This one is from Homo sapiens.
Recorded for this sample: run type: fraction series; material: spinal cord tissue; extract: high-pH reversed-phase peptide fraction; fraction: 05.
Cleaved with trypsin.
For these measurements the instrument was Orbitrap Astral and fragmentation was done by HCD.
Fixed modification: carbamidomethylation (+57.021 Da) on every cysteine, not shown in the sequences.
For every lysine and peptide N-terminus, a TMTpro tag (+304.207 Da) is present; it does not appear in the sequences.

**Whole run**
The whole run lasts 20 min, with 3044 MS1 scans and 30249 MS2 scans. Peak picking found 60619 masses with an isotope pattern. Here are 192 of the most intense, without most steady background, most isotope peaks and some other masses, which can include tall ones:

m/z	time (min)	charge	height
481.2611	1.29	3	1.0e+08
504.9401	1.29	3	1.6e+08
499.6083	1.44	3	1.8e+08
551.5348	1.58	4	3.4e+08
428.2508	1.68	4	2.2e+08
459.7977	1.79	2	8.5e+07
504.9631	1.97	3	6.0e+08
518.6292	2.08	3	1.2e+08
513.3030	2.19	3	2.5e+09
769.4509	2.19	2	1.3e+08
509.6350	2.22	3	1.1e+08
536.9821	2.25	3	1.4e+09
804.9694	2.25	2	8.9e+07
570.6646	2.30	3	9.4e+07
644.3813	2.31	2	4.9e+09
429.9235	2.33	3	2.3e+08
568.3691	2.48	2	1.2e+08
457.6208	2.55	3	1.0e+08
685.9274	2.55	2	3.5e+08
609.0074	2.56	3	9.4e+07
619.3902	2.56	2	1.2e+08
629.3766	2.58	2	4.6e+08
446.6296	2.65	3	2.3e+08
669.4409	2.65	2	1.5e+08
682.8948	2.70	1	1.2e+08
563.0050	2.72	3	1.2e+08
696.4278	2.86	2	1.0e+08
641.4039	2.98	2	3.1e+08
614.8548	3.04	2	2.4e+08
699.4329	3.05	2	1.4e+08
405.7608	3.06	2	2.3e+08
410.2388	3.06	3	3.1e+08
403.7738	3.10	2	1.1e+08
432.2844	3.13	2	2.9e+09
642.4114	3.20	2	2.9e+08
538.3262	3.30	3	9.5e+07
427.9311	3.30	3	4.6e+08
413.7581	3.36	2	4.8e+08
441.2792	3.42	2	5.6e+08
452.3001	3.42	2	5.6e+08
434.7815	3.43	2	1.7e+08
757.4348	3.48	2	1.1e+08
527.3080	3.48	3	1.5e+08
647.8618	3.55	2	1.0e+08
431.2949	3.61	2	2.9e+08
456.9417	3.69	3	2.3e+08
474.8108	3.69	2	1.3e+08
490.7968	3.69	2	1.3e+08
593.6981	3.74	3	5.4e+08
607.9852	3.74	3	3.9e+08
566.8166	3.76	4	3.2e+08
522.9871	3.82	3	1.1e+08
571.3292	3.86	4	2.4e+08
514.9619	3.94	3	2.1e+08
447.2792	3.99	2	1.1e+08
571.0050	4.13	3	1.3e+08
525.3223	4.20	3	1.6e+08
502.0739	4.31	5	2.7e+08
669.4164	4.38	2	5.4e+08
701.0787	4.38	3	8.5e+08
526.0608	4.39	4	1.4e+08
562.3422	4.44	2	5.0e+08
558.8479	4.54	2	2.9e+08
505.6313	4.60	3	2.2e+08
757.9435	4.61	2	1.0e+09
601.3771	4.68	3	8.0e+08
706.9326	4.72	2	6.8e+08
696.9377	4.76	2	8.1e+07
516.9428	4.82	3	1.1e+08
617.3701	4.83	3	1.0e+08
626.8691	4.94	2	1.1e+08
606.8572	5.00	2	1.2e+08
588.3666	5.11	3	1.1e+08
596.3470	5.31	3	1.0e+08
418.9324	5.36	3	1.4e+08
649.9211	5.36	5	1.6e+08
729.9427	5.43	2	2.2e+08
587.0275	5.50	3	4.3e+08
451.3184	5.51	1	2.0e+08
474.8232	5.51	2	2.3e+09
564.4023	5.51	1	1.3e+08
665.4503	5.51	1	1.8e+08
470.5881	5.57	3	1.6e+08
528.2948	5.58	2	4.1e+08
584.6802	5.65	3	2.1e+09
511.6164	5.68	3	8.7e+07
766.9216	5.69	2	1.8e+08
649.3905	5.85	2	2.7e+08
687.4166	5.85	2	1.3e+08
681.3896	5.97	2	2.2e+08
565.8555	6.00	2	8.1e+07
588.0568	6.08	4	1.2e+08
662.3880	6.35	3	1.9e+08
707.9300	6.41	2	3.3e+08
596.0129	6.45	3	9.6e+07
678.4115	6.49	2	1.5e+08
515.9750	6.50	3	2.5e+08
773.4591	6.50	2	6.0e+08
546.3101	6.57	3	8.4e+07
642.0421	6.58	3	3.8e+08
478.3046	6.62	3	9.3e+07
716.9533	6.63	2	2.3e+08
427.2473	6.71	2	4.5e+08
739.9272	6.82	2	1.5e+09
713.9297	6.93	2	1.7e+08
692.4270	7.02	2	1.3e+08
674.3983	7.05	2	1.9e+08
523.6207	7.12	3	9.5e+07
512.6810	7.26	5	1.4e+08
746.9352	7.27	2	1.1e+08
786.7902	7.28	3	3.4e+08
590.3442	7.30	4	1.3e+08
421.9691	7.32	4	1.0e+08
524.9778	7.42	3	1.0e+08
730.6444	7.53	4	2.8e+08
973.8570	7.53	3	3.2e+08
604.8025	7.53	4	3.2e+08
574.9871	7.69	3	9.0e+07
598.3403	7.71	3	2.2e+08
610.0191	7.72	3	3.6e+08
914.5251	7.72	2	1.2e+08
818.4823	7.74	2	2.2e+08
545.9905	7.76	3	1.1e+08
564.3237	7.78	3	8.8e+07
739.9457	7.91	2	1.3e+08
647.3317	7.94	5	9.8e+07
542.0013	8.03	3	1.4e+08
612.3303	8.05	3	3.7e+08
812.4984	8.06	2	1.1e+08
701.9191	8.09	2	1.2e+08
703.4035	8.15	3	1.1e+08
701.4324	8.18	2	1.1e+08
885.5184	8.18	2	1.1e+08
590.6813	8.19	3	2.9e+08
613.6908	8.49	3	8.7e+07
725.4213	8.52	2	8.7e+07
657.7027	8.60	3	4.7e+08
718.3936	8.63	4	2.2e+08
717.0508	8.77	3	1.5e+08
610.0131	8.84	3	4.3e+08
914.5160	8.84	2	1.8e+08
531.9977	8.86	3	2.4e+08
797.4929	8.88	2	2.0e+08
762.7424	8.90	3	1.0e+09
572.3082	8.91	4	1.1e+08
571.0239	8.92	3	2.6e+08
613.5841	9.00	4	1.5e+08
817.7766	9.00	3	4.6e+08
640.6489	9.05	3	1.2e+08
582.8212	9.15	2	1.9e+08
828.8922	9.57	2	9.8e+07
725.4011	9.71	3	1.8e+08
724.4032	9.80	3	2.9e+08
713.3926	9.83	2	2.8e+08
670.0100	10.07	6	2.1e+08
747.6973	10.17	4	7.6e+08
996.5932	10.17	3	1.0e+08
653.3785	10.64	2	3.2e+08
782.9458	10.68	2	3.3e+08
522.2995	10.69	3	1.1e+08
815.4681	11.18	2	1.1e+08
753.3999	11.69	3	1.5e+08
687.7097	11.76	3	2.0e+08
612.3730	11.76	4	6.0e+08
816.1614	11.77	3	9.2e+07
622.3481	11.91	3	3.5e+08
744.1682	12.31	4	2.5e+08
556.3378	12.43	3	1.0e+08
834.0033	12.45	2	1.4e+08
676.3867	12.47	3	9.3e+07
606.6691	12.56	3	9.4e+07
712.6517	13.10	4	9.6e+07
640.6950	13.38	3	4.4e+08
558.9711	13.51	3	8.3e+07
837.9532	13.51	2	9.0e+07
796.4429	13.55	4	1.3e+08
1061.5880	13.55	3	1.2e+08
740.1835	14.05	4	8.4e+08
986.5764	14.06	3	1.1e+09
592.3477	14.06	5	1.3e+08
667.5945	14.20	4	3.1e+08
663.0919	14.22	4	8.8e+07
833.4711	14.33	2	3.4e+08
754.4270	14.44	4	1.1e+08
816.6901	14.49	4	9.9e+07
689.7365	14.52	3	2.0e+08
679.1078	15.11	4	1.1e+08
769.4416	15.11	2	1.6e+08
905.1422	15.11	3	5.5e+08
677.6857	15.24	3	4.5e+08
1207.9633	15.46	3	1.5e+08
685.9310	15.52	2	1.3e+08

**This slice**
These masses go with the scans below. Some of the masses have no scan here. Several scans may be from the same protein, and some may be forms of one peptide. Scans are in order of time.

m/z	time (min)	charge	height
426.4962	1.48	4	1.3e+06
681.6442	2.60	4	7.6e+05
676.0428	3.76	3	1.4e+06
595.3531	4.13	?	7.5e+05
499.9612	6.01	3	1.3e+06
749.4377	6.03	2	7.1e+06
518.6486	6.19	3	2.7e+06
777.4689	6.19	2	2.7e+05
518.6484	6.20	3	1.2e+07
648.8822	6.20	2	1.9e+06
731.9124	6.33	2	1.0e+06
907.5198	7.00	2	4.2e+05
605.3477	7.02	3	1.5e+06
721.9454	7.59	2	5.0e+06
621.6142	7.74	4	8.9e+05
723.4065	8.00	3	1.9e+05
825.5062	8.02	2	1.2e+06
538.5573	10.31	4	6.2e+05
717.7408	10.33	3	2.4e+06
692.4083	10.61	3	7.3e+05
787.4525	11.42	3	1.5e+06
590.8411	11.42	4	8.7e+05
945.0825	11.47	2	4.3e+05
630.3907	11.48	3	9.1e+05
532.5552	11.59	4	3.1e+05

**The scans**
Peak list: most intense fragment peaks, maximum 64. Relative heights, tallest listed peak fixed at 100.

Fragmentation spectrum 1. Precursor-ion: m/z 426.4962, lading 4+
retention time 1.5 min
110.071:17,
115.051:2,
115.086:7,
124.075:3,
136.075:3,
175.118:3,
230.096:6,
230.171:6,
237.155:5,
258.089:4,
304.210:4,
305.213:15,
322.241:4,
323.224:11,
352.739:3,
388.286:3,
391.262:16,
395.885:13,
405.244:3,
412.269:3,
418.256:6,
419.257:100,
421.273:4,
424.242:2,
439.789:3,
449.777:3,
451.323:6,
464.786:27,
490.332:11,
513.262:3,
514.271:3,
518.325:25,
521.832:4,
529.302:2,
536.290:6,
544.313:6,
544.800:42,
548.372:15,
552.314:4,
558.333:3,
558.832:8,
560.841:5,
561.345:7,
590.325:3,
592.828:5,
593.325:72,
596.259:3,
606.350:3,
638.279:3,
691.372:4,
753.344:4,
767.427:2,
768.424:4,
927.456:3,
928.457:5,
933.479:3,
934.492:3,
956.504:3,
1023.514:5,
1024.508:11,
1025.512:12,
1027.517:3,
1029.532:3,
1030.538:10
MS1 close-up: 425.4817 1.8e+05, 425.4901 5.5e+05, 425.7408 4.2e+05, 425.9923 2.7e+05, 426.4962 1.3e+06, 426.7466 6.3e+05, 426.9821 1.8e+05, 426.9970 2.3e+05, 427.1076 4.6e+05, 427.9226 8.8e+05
Assignment: NVPCSHRPK
Assignment confidence: 0.99
Alternatives: none in contention
From: Plexin-A4 (PLXNA4, Q9HCM2)
Peak assignments: b1 (419.257) | y7^2 (593.325) | y6^2 (544.800) | y5^2 (464.786) | b2 (518.325) | imm(H) (110.071) | a1 (391.262) | tag ion (305.213) | y2 (548.372) | y7^3 (395.885) | a2 (490.332) | y1 (451.323) | int. PC-CO (230.096) | y6-NH3^2 (536.290) | y4^2 (421.273) | int. PC (258.089) | int. PCSHR (638.279) | y3^2 (352.739)

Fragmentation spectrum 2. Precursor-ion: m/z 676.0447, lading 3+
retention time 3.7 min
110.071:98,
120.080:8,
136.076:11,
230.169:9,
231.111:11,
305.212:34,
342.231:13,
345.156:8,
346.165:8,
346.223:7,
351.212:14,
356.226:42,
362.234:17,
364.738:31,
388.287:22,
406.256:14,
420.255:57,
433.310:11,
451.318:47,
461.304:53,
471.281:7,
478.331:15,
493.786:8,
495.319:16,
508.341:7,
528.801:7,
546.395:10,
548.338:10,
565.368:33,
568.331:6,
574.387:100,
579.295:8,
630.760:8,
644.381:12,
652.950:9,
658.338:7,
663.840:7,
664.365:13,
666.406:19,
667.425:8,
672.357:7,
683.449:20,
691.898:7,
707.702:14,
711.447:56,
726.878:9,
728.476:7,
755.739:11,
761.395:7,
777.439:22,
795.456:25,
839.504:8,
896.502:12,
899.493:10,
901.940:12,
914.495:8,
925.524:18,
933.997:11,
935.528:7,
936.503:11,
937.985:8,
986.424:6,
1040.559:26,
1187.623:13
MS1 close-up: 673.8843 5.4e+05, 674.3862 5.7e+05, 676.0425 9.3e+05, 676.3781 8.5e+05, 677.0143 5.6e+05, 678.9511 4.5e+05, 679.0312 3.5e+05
Assignment: GVLHQFSGTETNK
Assignment confidence: 0.99
Alternatives: none in contention
From: Adenylate kinase 4, mitochondrial (AK4, P27144)
Peak assignments: b3 (574.387) | imm(H) (110.071) | b5^2 (420.255) | b4 (711.447) | b2 (461.304) | y1 (451.318) | b4^2 (356.226) | tag ion (305.212) | y2 (565.368) | y7 (1040.559) | y4 (795.456) | y4-H2O (777.439) | a4 (683.449) | y3 (666.406) | b1 (362.234) | y8 (1187.623) | y5 (896.502) | y6-NH3 (936.503) | a2 (433.310) | y2-NH3 (548.338) | a3 (546.395) | y10^2 (726.878) | imm(F) (120.080) | b5 (839.504) | b6^2 (493.786) | b10-NH3^2 (672.357) | y9^2 (658.338) | b7-NH3^2 (528.801)

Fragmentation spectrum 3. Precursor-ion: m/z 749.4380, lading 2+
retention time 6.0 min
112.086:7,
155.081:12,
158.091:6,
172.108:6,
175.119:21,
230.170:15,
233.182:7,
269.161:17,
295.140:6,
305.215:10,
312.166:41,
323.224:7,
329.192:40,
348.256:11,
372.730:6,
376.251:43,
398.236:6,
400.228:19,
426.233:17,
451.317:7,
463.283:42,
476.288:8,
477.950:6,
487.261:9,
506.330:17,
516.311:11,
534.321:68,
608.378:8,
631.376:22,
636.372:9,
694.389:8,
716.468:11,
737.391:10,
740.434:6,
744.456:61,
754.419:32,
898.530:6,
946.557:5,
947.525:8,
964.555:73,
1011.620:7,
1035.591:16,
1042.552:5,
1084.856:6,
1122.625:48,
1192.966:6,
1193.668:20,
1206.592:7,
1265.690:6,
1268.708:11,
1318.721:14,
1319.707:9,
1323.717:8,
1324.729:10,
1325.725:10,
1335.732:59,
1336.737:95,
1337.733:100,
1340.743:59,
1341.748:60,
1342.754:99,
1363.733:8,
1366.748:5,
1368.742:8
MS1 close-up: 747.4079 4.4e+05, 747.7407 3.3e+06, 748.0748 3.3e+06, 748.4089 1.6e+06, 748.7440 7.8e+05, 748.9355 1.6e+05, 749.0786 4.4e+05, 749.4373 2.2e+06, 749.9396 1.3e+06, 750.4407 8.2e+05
Assignment: ASAPLPGLSAPGR
Assignment confidence: 0.99
Alternatives: none in contention
From: Heat shock protein beta-6 (HSPB6, O14558)
Peak assignments: y10 (964.555) | b3 (534.321) | b5 (744.456) | y12 (1122.625) | b1 (376.251) | b2 (463.283) | y3-NH3 (312.166) | y3 (329.192) | y8 (754.419) | b4 (631.376) | y1 (175.119) | y4 (400.228) | a3 (506.330) | int. PGLSA (426.233) | y11 (1035.591) | int. PG (155.081) | a1 (348.256) | b3-H2O (516.311) | y8-NH3 (737.391) | tag ion (305.215) | y5 (487.261) | y10-NH3 (947.525) | b8 (1011.620) | imm(R-NH3) (112.086) | b7 (898.530) | parent-H2O^2 (740.434) | y1-NH3 (158.091)

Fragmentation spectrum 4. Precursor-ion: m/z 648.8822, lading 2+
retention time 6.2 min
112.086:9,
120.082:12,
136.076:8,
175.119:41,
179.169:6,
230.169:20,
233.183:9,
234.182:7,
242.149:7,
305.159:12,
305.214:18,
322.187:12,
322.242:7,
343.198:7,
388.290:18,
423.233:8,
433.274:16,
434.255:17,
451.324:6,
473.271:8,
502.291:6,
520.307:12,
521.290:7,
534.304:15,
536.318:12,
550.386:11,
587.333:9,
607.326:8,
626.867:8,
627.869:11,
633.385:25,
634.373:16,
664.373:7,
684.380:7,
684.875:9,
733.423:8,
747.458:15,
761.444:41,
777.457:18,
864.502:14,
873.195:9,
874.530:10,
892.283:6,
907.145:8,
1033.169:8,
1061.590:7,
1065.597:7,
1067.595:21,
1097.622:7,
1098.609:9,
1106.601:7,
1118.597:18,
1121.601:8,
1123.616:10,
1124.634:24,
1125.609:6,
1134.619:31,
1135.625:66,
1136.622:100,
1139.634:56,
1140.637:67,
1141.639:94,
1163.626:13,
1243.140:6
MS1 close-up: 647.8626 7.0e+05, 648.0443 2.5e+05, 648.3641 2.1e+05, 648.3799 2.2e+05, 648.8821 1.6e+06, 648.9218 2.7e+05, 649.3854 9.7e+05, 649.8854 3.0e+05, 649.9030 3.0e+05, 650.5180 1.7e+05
Assignment: QSLQLTFR
Assignment confidence: 0.99
Alternatives: none in contention
From: Zinc finger ZZ-type and EF-hand domain-containing protein 1 (ZZEF1, O43149)
Peak assignments: b4 (761.444) | y1 (175.119) | b3 (633.385) | y6 (777.457) | tag ion (305.214) | b1 (433.274) | y7 (864.502) | y2 (322.187) | imm(F) (120.082) | b2 (520.307) | y2-NH3 (305.159) | y4 (536.318) | b5 (874.530) | imm(R-NH3) (112.086) | y3 (423.233) | int. QLT (343.198) | y5 (664.373) | b2-H2O (502.291)

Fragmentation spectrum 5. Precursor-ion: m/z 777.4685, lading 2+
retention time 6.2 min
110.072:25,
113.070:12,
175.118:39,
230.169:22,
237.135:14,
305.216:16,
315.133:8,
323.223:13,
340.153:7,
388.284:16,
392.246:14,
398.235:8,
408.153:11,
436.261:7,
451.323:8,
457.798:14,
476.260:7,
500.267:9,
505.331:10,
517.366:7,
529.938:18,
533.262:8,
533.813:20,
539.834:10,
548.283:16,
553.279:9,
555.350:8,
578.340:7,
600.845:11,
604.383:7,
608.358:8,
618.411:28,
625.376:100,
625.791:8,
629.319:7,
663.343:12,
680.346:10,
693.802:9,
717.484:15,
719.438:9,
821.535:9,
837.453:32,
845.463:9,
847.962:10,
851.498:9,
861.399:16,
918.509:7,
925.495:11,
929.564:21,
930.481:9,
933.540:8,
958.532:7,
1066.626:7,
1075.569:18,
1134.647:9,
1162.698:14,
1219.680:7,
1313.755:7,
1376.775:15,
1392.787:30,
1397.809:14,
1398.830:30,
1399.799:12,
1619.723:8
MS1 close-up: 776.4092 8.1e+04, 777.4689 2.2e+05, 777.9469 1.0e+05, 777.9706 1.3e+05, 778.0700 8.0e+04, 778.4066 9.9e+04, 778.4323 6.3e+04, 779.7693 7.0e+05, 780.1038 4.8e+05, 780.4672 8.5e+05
Assignment: SLLVPDHVITR
Assignment confidence: 0.99
Alternatives: none in contention
From: Adenylate kinase 4, mitochondrial (AK4, P27144)
Peak assignments: y5 (625.376) | y1 (175.118) | y7 (837.453) | b3 (618.411) | imm(H) (110.072) | b6 (929.564) | b7^2 (533.813) | tag ion (305.216) | b4 (717.484) | y10 (1162.698) | b1 (392.246) | int. PDHVIT (663.343) | b2 (505.331) | y5-NH3 (608.358) | b7 (1066.626) | y8-H2O (918.509)

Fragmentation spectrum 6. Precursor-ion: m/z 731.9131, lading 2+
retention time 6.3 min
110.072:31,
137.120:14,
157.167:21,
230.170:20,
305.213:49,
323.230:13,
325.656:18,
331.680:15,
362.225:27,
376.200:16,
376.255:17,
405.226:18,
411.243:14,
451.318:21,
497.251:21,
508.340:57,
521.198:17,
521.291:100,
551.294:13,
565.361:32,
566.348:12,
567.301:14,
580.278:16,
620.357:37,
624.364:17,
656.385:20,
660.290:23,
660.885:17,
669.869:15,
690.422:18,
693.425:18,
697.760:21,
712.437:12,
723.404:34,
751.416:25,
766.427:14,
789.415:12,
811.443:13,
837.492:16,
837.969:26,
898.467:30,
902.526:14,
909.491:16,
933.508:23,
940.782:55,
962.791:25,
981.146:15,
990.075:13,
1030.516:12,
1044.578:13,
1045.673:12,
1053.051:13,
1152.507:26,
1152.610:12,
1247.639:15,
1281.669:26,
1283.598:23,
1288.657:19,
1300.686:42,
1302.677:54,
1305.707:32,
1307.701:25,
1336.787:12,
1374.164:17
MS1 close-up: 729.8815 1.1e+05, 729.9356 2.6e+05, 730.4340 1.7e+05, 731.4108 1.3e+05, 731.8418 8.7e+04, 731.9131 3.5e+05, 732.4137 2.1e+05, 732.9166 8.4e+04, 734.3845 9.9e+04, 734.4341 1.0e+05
Assignment: TDVMFGGK
Assignment confidence: 0.99
Alternatives: none in contention
From: S-adenosylhomocysteine hydrolase-like protein 1 (AHCYL1, O43865)
Peak assignments: b2 (521.291) | y2 (508.340) | tag ion (305.213) | b3 (620.357) | parent-NH3^2 (723.404) | y3 (565.361) | b5 (898.467) | y1 (451.318) | y4 (712.437)

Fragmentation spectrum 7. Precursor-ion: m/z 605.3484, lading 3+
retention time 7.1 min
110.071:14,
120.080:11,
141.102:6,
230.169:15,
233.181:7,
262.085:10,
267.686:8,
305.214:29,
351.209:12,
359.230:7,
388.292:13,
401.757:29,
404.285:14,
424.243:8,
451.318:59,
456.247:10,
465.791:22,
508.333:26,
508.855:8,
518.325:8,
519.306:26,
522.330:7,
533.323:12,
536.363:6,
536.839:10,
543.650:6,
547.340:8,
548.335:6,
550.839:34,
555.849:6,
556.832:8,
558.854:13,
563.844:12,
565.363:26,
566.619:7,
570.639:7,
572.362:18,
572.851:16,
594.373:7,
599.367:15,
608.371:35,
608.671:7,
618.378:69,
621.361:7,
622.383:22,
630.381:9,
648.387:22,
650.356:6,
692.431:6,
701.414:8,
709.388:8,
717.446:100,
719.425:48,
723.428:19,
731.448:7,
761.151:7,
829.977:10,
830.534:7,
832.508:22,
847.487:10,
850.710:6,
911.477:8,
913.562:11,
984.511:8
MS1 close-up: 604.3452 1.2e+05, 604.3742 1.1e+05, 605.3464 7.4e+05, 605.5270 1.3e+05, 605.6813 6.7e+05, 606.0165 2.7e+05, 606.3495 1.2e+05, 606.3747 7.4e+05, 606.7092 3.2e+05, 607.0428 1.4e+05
Assignment: VDVVITCTGNK
Assignment confidence: 0.99
Alternatives: none in contention
From: S-adenosylhomocysteine hydrolase-like protein 1 (AHCYL1, O43865)
Peak assignments: b4 (717.446) | b3 (618.378) | y1 (451.318) | tag ion (305.214) | b2 (519.306) | y2 (565.363) | y3 (622.383) | y4 (723.428) | b1 (404.285) | b6-H2O (913.562) | y6 (984.511) | b5 (830.534) | y2-NH3 (548.335)

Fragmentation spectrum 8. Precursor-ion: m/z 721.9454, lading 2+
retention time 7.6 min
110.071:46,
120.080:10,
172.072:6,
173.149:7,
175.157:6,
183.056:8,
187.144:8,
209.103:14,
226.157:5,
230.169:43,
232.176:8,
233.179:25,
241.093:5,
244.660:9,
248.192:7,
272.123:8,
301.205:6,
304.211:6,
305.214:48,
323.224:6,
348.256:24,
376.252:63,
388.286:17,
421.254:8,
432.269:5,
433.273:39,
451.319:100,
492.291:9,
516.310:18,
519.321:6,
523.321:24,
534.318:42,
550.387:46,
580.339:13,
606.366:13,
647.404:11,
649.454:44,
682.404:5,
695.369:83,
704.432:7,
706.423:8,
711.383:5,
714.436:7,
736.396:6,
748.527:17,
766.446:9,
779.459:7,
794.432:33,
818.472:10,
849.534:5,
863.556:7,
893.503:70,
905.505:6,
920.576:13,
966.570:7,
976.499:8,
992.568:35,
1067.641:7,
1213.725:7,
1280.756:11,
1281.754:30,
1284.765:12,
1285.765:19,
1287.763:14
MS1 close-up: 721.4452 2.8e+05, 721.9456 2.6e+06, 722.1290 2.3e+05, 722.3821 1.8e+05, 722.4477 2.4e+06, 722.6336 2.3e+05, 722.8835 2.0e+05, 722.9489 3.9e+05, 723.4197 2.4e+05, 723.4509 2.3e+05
Assignment: AFGDVVVK
Assignment confidence: 0.99
Alternatives: none in contention
From: Receptor-type tyrosine-protein phosphatase C (PTPRC, P08575)
Peak assignments: y1 (451.319) | b4 (695.369) | b6 (893.503) | b1 (376.252) | tag ion (305.214) | y2 (550.387) | y3 (649.454) | y7^2 (534.318) | b7 (992.568) | b5 (794.432) | a1 (348.256) | b2 (523.321) | y4 (748.527) | b3 (580.339) | y6 (920.576) | imm(F) (120.080) | a5 (766.446) | int. GDV (272.123) | y7 (1067.641) | y5 (863.556)

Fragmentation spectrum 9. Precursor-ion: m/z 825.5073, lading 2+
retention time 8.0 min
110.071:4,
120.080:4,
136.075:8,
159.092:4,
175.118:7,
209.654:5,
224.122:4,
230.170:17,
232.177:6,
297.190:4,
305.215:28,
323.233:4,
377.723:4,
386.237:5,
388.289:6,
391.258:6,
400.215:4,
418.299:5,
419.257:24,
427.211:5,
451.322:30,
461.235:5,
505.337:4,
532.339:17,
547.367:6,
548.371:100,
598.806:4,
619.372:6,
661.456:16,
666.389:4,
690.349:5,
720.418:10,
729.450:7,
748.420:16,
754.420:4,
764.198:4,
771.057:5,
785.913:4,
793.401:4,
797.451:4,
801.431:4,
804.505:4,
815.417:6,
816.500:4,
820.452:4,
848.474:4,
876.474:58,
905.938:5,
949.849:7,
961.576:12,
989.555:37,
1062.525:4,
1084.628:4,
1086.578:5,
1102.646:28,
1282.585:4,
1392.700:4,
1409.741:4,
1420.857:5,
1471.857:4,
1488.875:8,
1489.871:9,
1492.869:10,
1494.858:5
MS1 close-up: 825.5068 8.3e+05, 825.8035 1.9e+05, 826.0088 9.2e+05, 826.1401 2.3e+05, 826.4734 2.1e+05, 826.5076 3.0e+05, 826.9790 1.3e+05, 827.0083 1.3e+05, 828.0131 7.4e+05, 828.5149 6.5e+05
Assignment: NLSEQLLPK
Assignment confidence: 0.99
Alternatives: none in contention
From: Nck-associated protein 1-like (NCKAP1L, P55160)
Peak assignments: y2 (548.371) | b5 (876.474) | b6 (989.555) | y1 (451.322) | tag ion (305.215) | b7 (1102.646) | b1 (419.257) | b2 (532.339) | b4 (748.420) | y3 (661.456) | a4 (720.418) | b3 (619.372) | a1 (391.258) | a5 (848.474) | parent-H2O^2 (816.500) | b7-H2O (1084.628)

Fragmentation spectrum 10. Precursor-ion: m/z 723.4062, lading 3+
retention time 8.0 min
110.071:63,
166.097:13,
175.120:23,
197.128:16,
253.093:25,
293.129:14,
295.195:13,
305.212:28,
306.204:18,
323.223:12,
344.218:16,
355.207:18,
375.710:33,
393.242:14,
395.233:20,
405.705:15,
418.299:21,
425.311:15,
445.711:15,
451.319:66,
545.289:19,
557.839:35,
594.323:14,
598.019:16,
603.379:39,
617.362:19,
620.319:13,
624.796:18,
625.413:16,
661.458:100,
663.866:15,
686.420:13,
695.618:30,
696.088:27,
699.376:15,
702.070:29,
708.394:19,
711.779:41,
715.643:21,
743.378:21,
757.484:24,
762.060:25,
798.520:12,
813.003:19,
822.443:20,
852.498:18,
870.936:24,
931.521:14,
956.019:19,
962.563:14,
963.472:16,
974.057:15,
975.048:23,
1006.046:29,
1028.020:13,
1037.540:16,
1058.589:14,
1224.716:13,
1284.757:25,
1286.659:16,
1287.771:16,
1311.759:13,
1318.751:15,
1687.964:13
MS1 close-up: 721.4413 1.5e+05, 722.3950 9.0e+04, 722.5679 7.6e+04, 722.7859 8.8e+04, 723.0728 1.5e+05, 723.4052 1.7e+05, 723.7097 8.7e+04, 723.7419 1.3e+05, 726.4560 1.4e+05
Assignment: LGQM(+15.99)VLEYDHPLK picked at isotope +1
Assignment confidence: 0.99
Alternatives: none in contention
From: Nck-associated protein 1-like (NCKAP1L, P55160)
Peak assignments: y3 (661.458) | y1 (451.319) | imm(H) (110.071) | b3 (603.379) | b1 (418.299) | y8 (1318.751) | y6-H2O (1058.589) | b6 (962.563) | y7-H2O^2 (594.323) | b4-CH4SO (686.420) | y4 (798.520)

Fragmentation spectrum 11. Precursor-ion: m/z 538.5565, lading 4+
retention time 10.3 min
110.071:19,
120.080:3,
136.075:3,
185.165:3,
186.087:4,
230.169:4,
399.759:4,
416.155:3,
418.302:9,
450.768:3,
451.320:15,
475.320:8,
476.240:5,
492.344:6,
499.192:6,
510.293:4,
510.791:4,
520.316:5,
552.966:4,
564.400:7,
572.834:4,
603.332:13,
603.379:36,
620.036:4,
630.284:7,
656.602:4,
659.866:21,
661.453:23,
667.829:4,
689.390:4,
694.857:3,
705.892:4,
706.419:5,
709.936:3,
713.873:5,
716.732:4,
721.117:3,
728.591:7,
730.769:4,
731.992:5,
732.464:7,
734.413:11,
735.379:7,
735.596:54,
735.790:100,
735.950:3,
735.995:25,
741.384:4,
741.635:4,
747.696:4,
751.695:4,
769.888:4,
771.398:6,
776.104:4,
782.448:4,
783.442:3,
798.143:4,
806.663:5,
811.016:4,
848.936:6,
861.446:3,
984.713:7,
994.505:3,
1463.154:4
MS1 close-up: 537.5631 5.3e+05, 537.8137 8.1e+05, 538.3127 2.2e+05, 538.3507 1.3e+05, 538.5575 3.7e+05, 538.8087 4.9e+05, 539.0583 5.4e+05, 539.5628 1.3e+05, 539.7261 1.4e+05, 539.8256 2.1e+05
Assignment: LGQMVLEYDHPLK
Assignment confidence: 0.99
Alternatives: none in contention
From: Nck-associated protein 1-like (NCKAP1L, P55160)
Peak assignments: b3 (603.379) | y3 (661.453) | y8^2 (659.866) | imm(H) (110.071) | y1 (451.320) | y7^2 (603.332) | b4 (734.413) | b1 (418.302) | b2 (475.320) | y2 (564.400) | a4 (706.419) | y4^2 (399.759) | imm(Y) (136.075) | int. YDH (416.155)

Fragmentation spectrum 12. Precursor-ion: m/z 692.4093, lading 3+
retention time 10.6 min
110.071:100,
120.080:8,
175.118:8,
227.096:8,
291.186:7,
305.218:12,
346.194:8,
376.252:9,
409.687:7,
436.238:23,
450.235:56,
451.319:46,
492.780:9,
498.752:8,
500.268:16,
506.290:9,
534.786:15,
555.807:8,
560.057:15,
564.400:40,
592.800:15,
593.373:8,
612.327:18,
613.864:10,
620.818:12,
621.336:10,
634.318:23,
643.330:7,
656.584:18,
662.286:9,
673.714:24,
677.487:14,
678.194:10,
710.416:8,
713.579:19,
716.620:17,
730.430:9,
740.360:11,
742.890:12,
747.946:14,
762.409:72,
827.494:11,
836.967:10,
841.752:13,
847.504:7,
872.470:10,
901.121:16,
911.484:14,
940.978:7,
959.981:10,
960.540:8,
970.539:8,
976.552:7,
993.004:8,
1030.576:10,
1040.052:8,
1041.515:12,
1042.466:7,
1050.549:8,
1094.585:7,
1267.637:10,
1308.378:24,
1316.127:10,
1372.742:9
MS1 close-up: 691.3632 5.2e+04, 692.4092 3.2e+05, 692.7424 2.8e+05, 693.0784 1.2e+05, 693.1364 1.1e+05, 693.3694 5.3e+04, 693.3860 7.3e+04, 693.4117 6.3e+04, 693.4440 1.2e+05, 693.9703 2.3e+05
Assignment: AWEAHLGDTLIIK
Assignment confidence: 0.99
Alternatives: none in contention
From: Amphoterin-induced protein 1 (AMIGO1, Q86WK6)
Peak assignments: imm(H) (110.071) | b4 (762.409) | b5^2 (450.235) | y1 (451.319) | y2 (564.400) | b9-H2O^2 (634.318) | b8^2 (592.800) | y3 (677.487) | b9-H2O (1267.637) | b1 (376.252) | b9^2 (643.330)

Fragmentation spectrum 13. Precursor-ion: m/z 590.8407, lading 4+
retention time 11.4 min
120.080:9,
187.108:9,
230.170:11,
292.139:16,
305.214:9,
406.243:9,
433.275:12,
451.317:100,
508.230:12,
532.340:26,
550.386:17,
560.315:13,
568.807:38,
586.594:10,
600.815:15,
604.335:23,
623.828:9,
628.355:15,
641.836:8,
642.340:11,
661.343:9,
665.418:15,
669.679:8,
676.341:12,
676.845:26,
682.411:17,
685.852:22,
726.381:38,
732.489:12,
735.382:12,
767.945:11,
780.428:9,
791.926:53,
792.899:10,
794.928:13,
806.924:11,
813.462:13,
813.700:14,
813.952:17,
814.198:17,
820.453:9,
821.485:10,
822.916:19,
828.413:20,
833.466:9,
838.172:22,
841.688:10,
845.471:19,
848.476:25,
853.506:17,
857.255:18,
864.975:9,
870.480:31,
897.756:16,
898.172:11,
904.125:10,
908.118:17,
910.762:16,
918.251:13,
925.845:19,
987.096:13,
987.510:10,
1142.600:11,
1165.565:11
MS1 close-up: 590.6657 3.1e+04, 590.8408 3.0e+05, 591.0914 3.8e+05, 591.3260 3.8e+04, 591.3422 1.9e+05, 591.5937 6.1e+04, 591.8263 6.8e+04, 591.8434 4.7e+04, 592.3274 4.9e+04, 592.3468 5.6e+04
Assignment: QVPTDPGHFSVLLDVK
Assignment confidence: 0.99
Alternatives: none in contention
From: Heat shock protein beta-6 (HSPB6, O14558)
Peak assignments: y1 (451.317) | b12^2 (791.926) | b8^2 (568.807) | b11-H2O^2 (726.381) | b2 (532.340) | b10-H2O^2 (676.845) | b13^2 (848.476) | b10^2 (685.852) | b5 (845.471) | y2 (550.386) | int. PGH (292.139) | y3 (665.418) | b1 (433.275) | b11^2 (735.382) | b9^2 (642.340) | parent-NH3^4 (586.594) | int. SV (187.108) | imm(F) (120.080) | tag ion (305.214)

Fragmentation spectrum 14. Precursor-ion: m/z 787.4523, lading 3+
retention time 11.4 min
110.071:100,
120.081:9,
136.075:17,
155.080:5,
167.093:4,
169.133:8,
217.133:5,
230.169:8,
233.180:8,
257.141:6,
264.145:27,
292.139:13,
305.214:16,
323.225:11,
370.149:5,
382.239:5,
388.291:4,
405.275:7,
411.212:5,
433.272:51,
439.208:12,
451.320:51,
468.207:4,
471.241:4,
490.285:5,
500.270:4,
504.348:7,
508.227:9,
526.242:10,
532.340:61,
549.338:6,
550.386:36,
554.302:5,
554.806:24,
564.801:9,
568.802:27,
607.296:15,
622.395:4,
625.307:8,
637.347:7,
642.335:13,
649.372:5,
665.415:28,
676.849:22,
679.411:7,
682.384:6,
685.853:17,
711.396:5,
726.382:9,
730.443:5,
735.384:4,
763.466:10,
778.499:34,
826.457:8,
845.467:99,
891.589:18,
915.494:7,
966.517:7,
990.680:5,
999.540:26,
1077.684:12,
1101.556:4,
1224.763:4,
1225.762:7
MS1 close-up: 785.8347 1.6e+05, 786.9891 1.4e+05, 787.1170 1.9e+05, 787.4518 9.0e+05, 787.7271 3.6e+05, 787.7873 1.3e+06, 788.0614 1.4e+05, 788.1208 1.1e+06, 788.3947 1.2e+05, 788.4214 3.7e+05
The same neutral mass as scan 13, at another charge and at about the same time. Recurring here: that scan's b5, b8^2, b9^2, b10^2, b11^2, y1, y2 and y3.
Assignment: QVPTDPGHFSVLLDVK
Assignment confidence: 0.99
Alternatives: none in contention
From: Heat shock protein beta-6 (HSPB6, O14558)
Peak assignments: imm(H) (110.071) | b5 (845.467) | b2 (532.340) | y1 (451.320) | b1 (433.272) | y2 (550.386) | y4 (778.499) | y3 (665.415) | b8^2 (568.802) | b7 (999.540) | b10-H2O^2 (676.849) | y5 (891.589) | b10^2 (685.853) | tag ion (305.214) | b9^2 (642.335) | int. PGH (292.139) | y7 (1077.684) | int. PGHF (439.208) | int. PGHFS (526.242) | b11-H2O^2 (726.382) | imm(F) (120.081) | int. PGHFSV (625.307) | a2 (504.348) | a1 (405.275) | b4 (730.443) | int. PG (155.080) | b11^2 (735.384) | y8 (1224.763) | int. PTDPG (468.207)

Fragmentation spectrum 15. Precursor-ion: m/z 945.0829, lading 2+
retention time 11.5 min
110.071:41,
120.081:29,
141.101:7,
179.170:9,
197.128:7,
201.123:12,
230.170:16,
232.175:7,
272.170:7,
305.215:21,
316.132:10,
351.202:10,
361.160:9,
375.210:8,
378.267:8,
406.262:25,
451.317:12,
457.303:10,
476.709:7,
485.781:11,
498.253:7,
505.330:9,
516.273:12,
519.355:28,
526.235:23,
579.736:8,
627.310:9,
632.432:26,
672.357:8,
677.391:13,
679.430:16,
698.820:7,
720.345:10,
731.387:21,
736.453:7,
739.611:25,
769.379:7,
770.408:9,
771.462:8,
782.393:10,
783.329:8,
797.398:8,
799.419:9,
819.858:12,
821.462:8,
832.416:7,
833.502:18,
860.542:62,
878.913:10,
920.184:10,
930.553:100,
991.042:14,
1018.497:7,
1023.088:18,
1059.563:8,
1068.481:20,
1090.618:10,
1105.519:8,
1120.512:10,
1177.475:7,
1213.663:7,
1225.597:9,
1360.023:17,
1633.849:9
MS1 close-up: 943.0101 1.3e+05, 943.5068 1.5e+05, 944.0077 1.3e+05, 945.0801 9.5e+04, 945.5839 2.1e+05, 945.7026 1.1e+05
Assignment: TLILDVPPGVEK
Assignment confidence: 0.99
Alternatives: none in contention
From: Receptor-type tyrosine-protein phosphatase C (PTPRC, P08575)
Peak assignments: y6 (930.553) | b5 (860.542) | b2 (519.355) | b3 (632.432) | b1 (406.262) | tag ion (305.215) | y5 (833.502) | y3 (679.430) | y10-NH3^2 (677.391) | y1 (451.317) | int. VPPG (351.202) | a1 (378.267) | y4 (736.453)

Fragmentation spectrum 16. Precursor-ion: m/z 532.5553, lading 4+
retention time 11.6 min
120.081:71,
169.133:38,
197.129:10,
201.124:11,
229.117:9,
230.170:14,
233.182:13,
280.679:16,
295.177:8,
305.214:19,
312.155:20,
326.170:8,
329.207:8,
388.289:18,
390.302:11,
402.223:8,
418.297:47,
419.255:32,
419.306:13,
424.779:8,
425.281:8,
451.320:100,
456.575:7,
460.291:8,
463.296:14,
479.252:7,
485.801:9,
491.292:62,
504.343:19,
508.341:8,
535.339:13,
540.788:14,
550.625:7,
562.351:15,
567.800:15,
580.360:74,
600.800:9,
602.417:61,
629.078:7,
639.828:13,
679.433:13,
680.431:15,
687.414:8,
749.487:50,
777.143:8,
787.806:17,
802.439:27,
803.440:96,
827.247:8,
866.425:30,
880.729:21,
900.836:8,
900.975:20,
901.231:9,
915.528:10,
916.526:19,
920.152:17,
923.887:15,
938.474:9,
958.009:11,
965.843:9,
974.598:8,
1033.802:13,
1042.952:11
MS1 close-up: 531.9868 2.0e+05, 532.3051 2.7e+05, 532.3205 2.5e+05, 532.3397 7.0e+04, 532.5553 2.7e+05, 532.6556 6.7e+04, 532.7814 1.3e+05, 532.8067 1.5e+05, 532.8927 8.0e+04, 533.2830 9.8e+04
Assignment: IIAFVGSPVEDNEK picked at isotope +1
Assignment confidence: 0.99
Alternatives: none in contention
From: 26S proteasome non-ATPase regulatory subunit 4 (PSMD4, P55036)
Peak assignments: y1 (451.320) | y2 (580.360) | imm(F) (120.081) | b3 (602.417) | b4 (749.487) | b1 (418.297) | tag ion (305.214) | y2-H2O (562.351) | y7^2 (567.800) | y9^2 (639.828) | a1 (390.302) | y5 (938.474) | b7-H2O (974.598) | int. PVE (326.170)

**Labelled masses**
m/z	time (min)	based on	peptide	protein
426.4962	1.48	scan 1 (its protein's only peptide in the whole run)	NVPCSHRPK	PLXNA4 (rests on one peptide)
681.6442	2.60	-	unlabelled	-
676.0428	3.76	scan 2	GVLHQFSGTETNK	AK4
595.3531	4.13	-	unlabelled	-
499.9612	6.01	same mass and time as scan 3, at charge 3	ASAPLPGLSAPGR	HSPB6
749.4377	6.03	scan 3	ASAPLPGLSAPGR	HSPB6
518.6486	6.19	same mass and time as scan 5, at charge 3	SLLVPDHVITR	AK4
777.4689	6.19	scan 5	SLLVPDHVITR	AK4
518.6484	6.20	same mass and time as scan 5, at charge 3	SLLVPDHVITR	AK4
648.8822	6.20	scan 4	QSLQLTFR	ZZEF1
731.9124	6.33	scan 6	TDVMFGGK	AHCYL1
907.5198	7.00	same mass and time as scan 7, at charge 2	VDVVITCTGNK	AHCYL1
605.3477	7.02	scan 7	VDVVITCTGNK	AHCYL1
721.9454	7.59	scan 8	AFGDVVVK	PTPRC
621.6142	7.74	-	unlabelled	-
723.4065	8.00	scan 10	LGQM(+15.99)VLEYDHPLK picked at isotope +1	NCKAP1L
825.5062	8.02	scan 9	NLSEQLLPK	NCKAP1L
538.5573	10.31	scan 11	LGQMVLEYDHPLK	NCKAP1L
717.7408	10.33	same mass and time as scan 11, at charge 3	LGQMVLEYDHPLK	NCKAP1L
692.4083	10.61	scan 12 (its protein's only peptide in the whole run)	AWEAHLGDTLIIK	AMIGO1 (rests on one peptide)
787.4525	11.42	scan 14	QVPTDPGHFSVLLDVK	HSPB6
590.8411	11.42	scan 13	QVPTDPGHFSVLLDVK	HSPB6
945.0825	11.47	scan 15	TLILDVPPGVEK	PTPRC
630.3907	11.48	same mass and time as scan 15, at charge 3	TLILDVPPGVEK	PTPRC
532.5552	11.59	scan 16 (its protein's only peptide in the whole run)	IIAFVGSPVEDNEK picked at isotope +1	PSMD4 (rests on one peptide)

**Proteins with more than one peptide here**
- Scans 2 and 5: 2 peptides of Adenylate kinase 4, mitochondrial (AK4, P27144). These scans cover residues 61-71 and 189-201 of its 223 residues.
- Scans 3, 13 and 14: 2 peptides of Heat shock protein beta-6 (HSPB6, O14558). These scans cover residues 15-27 and 66-81 of its 160 residues.
- Scans 6 and 7: 2 peptides of S-adenosylhomocysteine hydrolase-like protein 1 (AHCYL1, O43865). These scans cover residues 305-312 and 367-377 of its 530 residues.
- Scans 8 and 15: 2 peptides of Receptor-type tyrosine-protein phosphatase C (PTPRC, P08575). These scans cover residues 294-305 and 775-782 of its 1306 residues.
- Scans 9, 10 and 11: 2 peptides of Nck-associated protein 1-like (NCKAP1L, P55160). These scans cover residues 176-188 and 622-630 of its 1127 residues.